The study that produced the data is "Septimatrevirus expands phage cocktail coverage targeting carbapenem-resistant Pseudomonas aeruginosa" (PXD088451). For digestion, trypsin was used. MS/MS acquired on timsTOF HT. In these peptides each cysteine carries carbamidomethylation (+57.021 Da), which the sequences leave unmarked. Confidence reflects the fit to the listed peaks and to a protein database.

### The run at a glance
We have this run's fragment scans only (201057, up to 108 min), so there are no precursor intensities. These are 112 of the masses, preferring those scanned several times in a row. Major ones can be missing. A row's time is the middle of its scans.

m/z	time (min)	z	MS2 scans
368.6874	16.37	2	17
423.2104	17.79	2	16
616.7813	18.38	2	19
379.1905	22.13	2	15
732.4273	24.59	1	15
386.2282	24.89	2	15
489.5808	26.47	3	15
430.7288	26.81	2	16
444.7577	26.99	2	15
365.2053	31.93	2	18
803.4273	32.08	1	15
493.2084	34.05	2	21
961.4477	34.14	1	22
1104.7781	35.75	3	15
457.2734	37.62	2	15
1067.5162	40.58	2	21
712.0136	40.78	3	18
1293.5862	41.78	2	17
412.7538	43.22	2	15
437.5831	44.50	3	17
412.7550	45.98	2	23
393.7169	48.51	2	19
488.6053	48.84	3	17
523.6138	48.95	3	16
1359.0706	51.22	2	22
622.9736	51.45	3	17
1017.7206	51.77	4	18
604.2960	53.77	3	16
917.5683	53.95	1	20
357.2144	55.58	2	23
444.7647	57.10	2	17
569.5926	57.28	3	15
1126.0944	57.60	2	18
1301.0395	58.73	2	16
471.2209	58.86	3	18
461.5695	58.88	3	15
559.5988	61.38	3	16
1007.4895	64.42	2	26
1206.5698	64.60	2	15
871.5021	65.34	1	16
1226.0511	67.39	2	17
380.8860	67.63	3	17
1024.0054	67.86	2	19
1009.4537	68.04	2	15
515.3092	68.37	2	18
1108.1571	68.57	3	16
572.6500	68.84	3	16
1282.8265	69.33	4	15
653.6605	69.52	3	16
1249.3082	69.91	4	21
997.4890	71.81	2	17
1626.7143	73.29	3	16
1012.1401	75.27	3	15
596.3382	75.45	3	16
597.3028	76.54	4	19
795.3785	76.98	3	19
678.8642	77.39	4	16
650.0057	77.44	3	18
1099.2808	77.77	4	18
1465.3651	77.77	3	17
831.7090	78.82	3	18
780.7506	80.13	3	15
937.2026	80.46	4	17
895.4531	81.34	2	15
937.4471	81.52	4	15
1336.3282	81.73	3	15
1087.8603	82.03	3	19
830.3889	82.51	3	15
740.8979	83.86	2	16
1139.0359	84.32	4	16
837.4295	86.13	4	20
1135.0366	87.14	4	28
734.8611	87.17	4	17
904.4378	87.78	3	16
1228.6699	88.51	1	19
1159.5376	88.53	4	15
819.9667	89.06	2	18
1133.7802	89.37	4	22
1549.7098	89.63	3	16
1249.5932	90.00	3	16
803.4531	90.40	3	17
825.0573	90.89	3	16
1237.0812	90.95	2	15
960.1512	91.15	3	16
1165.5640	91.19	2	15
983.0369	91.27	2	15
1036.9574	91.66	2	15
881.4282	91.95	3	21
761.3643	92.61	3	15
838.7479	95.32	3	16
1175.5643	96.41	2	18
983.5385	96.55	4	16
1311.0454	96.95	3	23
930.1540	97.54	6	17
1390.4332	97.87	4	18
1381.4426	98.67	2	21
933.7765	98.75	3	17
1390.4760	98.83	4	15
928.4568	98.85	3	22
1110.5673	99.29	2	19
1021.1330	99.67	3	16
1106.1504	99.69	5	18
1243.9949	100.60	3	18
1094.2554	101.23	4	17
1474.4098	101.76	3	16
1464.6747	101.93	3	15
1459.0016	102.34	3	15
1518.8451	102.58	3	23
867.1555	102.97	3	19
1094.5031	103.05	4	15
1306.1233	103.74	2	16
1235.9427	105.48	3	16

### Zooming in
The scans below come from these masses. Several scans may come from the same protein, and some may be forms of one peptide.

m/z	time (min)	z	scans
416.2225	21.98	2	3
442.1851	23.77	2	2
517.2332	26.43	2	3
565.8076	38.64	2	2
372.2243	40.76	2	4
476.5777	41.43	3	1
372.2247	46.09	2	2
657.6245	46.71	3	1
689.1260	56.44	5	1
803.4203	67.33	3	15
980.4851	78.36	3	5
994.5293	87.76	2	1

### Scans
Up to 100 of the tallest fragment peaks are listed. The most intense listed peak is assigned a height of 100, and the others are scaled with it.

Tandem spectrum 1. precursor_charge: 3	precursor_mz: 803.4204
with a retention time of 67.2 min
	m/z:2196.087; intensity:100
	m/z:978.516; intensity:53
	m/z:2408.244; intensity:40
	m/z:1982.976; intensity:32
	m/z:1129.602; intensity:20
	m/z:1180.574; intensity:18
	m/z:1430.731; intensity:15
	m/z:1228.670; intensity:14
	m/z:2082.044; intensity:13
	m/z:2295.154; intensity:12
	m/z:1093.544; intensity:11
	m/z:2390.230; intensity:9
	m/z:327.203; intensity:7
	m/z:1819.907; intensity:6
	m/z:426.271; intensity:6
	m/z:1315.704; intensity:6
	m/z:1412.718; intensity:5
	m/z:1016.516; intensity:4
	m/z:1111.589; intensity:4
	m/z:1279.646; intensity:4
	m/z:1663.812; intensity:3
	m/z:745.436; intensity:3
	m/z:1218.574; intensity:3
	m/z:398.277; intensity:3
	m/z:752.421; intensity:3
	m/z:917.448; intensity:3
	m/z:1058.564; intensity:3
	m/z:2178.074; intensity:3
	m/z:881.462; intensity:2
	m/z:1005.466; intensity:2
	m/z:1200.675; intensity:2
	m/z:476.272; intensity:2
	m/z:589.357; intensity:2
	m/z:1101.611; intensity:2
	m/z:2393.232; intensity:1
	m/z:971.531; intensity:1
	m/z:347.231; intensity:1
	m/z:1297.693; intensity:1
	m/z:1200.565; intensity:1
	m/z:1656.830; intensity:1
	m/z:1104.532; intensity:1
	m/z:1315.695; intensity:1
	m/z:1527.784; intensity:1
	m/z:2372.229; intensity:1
Interpretation: no confident match

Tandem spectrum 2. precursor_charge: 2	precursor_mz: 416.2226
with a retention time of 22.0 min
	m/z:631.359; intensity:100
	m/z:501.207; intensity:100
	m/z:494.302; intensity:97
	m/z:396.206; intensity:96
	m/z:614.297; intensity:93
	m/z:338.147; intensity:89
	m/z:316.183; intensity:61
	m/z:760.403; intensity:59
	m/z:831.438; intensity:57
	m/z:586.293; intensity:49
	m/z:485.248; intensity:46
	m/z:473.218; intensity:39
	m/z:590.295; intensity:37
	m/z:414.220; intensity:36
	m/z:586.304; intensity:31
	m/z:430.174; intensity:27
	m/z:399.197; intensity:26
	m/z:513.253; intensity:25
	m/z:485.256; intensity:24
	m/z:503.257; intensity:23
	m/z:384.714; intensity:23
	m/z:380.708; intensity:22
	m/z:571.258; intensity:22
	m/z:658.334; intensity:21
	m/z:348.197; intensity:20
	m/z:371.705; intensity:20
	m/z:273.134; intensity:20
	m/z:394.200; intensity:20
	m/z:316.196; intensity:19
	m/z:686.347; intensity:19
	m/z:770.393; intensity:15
Interpretation: AEHYLAK
Certainty: likely, 80%
Also possible: none close
Annotation: y5²⁺ (316.183), b3 (338.147), internal-YLA (348.197), y6-H2O²⁺ (371.705), y6²⁺ (380.708), internal-EHY (430.174), a4 (473.218), internal-HYLA (485.256), y4 (494.302), b4 (501.207), a5 (586.304), b5 (614.297), y5 (631.359), y6 (760.403), prec (831.438)

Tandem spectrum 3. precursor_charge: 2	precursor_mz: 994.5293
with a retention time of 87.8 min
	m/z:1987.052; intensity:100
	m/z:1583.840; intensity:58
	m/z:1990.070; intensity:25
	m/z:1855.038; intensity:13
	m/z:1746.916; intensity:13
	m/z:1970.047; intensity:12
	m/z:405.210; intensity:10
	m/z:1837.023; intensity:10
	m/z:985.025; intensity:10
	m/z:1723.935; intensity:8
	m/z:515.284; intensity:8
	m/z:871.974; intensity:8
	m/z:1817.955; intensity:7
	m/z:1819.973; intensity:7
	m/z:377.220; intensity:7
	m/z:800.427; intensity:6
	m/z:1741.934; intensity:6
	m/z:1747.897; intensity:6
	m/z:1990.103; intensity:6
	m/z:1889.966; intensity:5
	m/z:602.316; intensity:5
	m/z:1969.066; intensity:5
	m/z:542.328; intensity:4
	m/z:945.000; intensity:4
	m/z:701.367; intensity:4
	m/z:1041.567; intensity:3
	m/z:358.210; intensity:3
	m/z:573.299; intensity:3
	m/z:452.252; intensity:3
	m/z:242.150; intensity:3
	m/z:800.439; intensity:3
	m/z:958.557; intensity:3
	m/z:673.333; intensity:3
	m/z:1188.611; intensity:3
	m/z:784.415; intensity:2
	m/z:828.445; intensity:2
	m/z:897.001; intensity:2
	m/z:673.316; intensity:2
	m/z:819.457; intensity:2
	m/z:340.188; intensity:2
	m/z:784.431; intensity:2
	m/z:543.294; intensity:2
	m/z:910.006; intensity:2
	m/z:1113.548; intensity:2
Interpretation: VAAYPAQVFDAEIAAINPK
Certainty: confident, 99%
Also possible: none close
Annotation: b3 (242.150), y3 (358.210), a4 (377.220), b4 (405.210), y5 (542.328), internal-PAQVF (543.294), b6 (573.299), b7 (701.367), b8 (800.427), y18²⁺ (945.000), y10 (1041.567), y11 (1188.611), y15 (1583.840), y16 (1746.916), y17 (1817.955)

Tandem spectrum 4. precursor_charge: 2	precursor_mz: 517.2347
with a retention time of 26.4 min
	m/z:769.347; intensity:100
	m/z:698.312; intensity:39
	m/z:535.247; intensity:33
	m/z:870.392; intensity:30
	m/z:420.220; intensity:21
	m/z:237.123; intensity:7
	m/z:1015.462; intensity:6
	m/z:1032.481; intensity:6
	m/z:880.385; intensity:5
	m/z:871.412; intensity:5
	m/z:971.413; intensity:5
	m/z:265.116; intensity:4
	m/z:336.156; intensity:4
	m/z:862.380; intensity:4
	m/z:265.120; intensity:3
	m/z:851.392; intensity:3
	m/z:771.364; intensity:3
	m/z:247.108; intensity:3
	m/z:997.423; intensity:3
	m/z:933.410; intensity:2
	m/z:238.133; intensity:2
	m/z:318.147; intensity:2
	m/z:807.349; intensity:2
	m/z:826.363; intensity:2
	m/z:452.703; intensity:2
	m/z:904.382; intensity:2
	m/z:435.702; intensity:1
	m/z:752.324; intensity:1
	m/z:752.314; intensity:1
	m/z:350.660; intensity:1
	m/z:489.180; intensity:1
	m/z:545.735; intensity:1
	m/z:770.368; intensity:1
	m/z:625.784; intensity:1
Interpretation: YTAYDGSTR
Certainty: confident, 99%
Also possible: none close
Annotation: a2 (237.123), b2-H2O (247.108), b2 (265.120), b3-H2O (318.147), b3 (336.156), y4 (420.220), y8²⁺ (435.702), y5 (535.247), y6 (698.312), y7-NH3 (752.324), y7 (769.347), y8 (870.392)

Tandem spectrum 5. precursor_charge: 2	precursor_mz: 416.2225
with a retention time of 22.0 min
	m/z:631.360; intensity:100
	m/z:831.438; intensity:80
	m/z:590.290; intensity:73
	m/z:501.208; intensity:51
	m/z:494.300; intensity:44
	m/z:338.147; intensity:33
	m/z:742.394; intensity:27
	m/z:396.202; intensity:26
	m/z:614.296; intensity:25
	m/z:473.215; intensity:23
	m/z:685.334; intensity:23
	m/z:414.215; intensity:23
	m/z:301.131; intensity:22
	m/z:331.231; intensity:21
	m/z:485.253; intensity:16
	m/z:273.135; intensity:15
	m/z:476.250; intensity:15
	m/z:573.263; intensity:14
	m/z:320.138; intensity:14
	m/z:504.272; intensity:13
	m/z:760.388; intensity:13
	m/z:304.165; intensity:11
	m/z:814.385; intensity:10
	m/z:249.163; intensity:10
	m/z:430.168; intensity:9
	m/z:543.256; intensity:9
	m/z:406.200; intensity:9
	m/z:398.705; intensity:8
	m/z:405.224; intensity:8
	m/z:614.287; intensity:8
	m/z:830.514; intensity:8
Interpretation: AEHYLAK
Certainty: probable, 95%
Also possible: none close
Annotation: internal-HY-CO (273.135), internal-HY (301.131), b3-H2O (320.138), y3 (331.231), b3 (338.147), internal-HYL (414.215), a4 (473.215), internal-HYLA (485.253), y4 (494.300), b4 (501.208), internal-EHYL (543.256), b5 (614.296), y5 (631.360), b6 (685.334), y6-H2O (742.394), prec (831.438)

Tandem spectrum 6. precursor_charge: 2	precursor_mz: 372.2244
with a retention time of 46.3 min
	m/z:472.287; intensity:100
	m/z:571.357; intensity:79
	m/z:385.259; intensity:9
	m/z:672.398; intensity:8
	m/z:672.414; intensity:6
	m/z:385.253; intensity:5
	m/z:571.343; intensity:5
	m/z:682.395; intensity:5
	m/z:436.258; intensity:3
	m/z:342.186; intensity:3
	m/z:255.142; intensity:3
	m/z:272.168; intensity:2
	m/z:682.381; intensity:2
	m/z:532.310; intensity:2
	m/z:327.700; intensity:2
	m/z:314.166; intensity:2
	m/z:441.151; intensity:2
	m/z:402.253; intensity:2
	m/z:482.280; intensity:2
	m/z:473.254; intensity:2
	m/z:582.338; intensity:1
Interpretation: ATVTVPR
Certainty: likely, 80%
Also possible: none close
Annotation: y2-NH3 (255.142), y2 (272.168), y6-H2O²⁺ (327.700), y4 (472.287), y5 (571.357), y6 (672.398)

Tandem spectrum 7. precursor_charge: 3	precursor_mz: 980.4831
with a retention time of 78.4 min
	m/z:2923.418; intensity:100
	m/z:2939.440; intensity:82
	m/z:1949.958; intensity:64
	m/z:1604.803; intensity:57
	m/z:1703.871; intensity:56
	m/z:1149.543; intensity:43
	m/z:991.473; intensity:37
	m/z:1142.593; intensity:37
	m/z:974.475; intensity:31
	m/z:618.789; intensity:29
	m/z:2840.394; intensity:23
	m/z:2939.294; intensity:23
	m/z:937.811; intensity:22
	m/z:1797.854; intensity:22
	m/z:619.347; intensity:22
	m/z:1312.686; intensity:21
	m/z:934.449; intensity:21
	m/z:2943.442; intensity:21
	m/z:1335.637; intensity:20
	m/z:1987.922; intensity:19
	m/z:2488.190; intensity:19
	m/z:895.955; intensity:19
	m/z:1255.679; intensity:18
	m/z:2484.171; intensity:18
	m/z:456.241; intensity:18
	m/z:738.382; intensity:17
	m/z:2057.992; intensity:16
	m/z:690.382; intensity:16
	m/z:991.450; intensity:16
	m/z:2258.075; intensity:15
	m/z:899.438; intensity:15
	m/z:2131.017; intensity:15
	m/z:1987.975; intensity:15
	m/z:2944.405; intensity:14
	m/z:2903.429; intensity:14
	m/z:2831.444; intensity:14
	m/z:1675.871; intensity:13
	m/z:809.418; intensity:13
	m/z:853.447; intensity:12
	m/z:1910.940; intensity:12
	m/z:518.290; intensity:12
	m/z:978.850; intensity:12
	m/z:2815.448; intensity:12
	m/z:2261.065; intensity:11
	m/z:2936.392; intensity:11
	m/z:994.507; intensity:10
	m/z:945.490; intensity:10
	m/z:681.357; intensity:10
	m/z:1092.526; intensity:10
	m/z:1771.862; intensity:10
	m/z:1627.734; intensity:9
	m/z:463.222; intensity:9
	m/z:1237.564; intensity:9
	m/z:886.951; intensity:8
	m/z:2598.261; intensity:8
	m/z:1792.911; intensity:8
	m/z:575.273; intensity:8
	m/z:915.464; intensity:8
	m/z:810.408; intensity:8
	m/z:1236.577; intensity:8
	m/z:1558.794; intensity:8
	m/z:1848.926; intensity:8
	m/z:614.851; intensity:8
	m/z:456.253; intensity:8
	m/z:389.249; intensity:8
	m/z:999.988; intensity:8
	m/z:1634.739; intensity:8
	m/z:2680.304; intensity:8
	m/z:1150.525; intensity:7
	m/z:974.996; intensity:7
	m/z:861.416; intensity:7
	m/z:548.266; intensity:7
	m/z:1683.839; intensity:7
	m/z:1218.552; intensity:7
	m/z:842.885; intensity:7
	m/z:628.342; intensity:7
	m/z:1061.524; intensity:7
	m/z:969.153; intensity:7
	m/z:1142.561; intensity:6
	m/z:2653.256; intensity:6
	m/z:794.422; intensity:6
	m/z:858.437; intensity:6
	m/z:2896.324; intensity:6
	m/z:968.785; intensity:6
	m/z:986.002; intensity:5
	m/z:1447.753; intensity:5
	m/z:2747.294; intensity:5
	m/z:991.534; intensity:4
Interpretation: LEVNPQQGYILGYEVSGTGDEATETLR
Certainty: confident, 99%
Also possible: none close
Annotation: y3 (389.249), b4 (456.241), internal-LGYE (463.222), y4 (518.290), y11²⁺ (575.273), y12²⁺ (618.789), y5 (619.347), b6 (681.357), y6 (690.382), b7 (809.418), y16²⁺ (842.885), y17²⁺ (899.438), y8 (934.449), prec-H2O³⁺ (974.475), y9 (991.473), y10 (1092.526), b10 (1142.593), y11 (1149.543), y12-H2O (1218.552), y12 (1236.577), b11 (1255.679), b12 (1312.686), y13 (1335.637), b14 (1604.803), y15 (1627.734), a15 (1675.871), b15 (1703.871), y17 (1797.854), y18 (1910.940), b19-H2O (1987.975), y20 (2131.017), y23 (2484.171), y24 (2598.261), y25-NH3 (2680.304), b26-H2O (2747.294), prec (2939.440)

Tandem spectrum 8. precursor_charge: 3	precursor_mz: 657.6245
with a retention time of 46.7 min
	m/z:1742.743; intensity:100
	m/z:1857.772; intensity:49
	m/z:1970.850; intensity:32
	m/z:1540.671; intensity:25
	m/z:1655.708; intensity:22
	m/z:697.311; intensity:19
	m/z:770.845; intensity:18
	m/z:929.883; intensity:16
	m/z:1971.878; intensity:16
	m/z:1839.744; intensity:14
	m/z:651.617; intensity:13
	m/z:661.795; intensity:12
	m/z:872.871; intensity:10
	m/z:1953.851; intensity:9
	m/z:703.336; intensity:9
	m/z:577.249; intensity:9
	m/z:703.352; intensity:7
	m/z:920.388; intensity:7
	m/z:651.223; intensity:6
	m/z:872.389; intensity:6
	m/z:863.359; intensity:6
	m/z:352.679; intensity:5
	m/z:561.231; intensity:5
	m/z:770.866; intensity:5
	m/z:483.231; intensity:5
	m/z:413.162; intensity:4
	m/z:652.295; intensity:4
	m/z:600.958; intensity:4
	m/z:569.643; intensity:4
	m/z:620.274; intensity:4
Interpretation: LDSDFADQNFN[Deamidated]GNRDNK
Certainty: probable, 90%
Also possible: none close
Annotation: y8²⁺ (483.231), prec-H2O³⁺ (651.617), y11²⁺ (661.795), y12²⁺ (697.311), y6 (703.352), y13²⁺ (770.845), y15-NH3²⁺ (863.359), y16-H2O²⁺ (920.388), y13 (1540.671), y14 (1655.708), y15 (1742.743), y16-H2O (1839.744), y16 (1857.772), prec (1970.850)

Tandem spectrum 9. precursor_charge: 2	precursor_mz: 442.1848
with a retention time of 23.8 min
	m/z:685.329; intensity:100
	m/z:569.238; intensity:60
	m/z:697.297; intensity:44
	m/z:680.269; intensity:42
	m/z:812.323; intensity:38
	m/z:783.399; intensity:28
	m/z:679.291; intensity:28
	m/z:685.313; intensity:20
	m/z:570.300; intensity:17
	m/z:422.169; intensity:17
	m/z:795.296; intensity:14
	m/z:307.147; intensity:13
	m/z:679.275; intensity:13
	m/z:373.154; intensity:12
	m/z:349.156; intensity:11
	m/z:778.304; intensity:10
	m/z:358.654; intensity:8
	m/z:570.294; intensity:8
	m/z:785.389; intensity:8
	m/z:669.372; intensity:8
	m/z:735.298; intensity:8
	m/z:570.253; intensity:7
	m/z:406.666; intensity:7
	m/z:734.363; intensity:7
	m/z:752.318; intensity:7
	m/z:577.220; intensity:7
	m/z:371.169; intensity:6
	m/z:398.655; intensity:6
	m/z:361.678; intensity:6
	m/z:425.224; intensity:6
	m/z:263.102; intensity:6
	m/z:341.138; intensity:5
Interpretation: ADQFDCK
Certainty: confident, 99%
Also possible: none close
Annotation: internal-FD (263.102), y2 (307.147), y5²⁺ (349.156), y6²⁺ (406.666), y3 (422.169), y4 (569.238), b5 (577.220), y5-H2O (679.291), y5-NH3 (680.269), y5 (697.297), y6-NH3 (795.296), y6 (812.323)

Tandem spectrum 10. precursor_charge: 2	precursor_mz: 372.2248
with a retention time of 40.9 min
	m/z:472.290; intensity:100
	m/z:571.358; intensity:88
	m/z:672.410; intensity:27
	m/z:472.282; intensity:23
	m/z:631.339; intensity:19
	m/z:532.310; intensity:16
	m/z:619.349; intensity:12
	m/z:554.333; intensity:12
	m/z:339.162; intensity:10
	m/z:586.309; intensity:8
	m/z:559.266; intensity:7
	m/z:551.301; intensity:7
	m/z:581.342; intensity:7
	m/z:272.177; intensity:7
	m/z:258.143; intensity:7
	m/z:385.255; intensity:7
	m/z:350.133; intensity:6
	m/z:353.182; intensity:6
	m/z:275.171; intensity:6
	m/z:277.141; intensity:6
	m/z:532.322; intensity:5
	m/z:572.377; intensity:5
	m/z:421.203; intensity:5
Interpretation: ATVTVPR
Certainty: probable, 85%
Also possible: none close
Annotation: b5 (472.282), y4 (472.290), y5-NH3 (554.333), y5 (571.358), y6 (672.410)

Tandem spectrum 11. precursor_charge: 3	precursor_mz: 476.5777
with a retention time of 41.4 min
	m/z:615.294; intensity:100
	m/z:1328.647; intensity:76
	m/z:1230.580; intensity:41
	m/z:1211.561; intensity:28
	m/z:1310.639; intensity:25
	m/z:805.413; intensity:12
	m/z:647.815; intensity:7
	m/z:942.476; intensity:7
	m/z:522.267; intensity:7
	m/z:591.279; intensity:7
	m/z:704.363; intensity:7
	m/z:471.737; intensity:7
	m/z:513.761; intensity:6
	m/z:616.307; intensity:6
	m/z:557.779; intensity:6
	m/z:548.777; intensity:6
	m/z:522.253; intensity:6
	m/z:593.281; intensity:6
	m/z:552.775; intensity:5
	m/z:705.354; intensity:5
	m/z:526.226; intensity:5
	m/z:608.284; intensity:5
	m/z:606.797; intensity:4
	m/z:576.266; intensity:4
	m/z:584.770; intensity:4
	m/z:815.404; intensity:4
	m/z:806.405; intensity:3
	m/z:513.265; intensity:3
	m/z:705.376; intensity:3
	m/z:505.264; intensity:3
Interpretation: VVDATHTLDEATR
Certainty: confident, 99%
Also possible: none close
Annotation: y8²⁺ (471.737), y9²⁺ (522.253), y10-H2O²⁺ (548.777), y10²⁺ (557.779), y5 (591.279), y11²⁺ (615.294), y6 (704.363), y7 (805.413), y8 (942.476), y11-H2O (1211.561), y12-H2O (1310.639), y12 (1328.647)

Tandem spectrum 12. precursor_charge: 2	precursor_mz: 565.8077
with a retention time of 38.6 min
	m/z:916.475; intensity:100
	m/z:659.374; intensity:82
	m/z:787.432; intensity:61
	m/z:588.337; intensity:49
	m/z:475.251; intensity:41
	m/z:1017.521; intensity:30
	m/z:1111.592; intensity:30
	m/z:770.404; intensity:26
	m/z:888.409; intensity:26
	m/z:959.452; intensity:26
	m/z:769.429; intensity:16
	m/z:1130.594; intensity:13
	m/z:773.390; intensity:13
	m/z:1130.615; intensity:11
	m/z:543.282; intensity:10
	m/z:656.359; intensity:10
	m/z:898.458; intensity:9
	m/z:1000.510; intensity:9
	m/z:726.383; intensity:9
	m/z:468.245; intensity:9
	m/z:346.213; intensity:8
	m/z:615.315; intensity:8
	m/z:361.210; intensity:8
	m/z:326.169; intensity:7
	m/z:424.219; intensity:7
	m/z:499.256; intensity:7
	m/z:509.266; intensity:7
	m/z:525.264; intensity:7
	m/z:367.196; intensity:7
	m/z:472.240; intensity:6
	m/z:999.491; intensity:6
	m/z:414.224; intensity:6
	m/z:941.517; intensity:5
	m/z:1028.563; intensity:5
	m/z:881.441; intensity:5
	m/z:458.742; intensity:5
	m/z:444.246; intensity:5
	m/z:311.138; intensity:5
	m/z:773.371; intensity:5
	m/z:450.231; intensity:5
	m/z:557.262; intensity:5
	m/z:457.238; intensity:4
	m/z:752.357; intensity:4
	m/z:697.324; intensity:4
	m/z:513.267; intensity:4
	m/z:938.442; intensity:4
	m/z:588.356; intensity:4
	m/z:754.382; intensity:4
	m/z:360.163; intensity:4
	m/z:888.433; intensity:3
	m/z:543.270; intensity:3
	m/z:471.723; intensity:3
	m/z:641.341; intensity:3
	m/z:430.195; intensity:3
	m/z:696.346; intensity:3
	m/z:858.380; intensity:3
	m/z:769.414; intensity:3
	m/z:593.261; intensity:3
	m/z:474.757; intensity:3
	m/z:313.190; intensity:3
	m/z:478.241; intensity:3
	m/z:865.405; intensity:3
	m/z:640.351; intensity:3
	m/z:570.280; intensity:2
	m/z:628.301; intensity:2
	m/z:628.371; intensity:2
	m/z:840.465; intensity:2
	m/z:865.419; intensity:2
Interpretation: LTEQALEQAK
Certainty: confident, 99%
Also possible: none close
Annotation: internal-QAL (313.190), b3-H2O (326.169), y3 (346.213), internal-TEQA (430.195), a4 (444.246), y8-NH3²⁺ (450.231), y4-H2O (457.238), y8²⁺ (458.742), b4 (472.240), y4 (475.251), y9²⁺ (509.266), b5-H2O (525.264), b5 (543.282), y5 (588.337), a6 (628.371), b6 (656.359), y6 (659.374), y7-H2O (769.414), y7-NH3 (770.404), y7 (787.432), y8-H2O (898.458), y8 (916.475), y9 (1017.521), prec (1130.615)

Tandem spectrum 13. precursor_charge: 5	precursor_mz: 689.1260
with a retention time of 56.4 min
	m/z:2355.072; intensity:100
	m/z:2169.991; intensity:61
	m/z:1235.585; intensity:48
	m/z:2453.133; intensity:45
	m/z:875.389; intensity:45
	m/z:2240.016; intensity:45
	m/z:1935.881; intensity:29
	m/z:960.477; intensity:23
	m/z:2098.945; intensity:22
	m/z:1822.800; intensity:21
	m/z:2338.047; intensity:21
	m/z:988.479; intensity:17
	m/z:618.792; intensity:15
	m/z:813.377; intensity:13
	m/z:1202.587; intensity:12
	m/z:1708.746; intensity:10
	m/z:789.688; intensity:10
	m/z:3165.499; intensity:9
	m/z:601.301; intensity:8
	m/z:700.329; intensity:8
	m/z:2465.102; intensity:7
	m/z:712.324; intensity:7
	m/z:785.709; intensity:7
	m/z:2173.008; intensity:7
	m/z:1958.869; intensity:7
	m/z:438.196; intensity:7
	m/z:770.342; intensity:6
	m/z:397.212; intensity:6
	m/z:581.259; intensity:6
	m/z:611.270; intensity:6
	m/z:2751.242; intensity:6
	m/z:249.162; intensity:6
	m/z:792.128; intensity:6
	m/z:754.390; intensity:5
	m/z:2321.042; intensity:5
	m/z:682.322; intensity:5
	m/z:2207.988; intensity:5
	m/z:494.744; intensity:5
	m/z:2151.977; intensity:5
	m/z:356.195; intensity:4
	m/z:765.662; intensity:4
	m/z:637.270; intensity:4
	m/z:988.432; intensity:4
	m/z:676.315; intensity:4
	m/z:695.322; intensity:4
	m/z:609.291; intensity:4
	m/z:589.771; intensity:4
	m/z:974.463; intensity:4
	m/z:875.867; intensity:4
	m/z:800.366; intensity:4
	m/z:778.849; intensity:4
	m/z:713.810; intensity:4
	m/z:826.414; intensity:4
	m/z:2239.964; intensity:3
Interpretation: YLTHSSEGIVNAAYLNDKDDHREGFPDYSK
Certainty: probable, 90%
Also possible: none close
Annotation: a2 (249.162), internal-VNAA (356.195), y3 (397.212), b8²⁺ (438.196), b9²⁺ (494.744), b11²⁺ (601.301), y5 (609.291), y17³⁺ (700.329), b7-H2O (800.366), y7 (813.377), b8 (875.389), a9 (960.477), b9 (988.479), y10 (1235.585), y14 (1708.746), y15 (1822.800), y16 (1935.881), y17 (2098.945), y18-H2O (2151.977), y18 (2169.991), y20-NH3 (2338.047), y20 (2355.072), y28 (3165.499)

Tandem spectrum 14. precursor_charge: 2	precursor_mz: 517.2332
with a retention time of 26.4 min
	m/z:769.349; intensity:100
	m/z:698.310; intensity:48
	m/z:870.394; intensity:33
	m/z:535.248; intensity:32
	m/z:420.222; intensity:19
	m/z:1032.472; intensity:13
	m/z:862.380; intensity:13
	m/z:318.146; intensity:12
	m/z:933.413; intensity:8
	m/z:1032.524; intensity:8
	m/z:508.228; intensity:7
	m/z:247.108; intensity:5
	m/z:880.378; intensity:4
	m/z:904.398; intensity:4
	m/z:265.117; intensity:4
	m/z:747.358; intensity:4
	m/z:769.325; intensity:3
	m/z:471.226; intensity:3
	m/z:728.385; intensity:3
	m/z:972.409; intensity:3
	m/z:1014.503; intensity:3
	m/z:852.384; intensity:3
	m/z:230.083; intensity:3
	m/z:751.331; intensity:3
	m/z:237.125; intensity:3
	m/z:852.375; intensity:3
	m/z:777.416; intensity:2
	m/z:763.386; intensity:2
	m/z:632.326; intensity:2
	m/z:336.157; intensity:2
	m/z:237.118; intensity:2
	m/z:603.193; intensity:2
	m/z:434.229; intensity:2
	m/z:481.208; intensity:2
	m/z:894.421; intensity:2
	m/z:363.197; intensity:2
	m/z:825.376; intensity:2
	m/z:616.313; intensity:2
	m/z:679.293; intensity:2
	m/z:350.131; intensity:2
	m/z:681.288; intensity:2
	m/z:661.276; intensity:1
The same precursor as scan 4 and at about the same time. Shared peaks include that scan's b2, b3, y4, y5, y6, y7 and y8.
Interpretation: YTAYDGSTR
Certainty: confident, 99%
Also possible: none close
Annotation: a2 (237.125), b2-H2O (247.108), b2 (265.117), b3-H2O (318.146), b3 (336.157), y3 (363.197), y4 (420.222), b4-H2O (481.208), prec-H2O²⁺ (508.228), y5 (535.248), y6-NH3 (681.288), y6 (698.310), y7-H2O (751.331), y7 (769.349), y8-H2O (852.384), y8 (870.394)

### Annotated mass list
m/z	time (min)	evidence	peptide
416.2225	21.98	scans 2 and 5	AEHYLAK
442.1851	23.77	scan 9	ADQFDCK
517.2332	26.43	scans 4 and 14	YTAYDGSTR
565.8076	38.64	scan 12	LTEQALEQAK
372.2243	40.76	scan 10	ATVTVPR
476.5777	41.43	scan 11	VVDATHTLDEATR
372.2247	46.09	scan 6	ATVTVPR (uncertain)
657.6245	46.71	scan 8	LDSDFADQNFN[Deamidated]GNRDNK
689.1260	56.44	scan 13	YLTHSSEGIVNAAYLNDKDDHREGFPDYSK
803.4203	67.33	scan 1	not assigned
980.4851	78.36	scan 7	LEVNPQQGYILGYEVSGTGDEATETLR
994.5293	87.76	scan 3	VAAYPAQVFDAEIAAINPK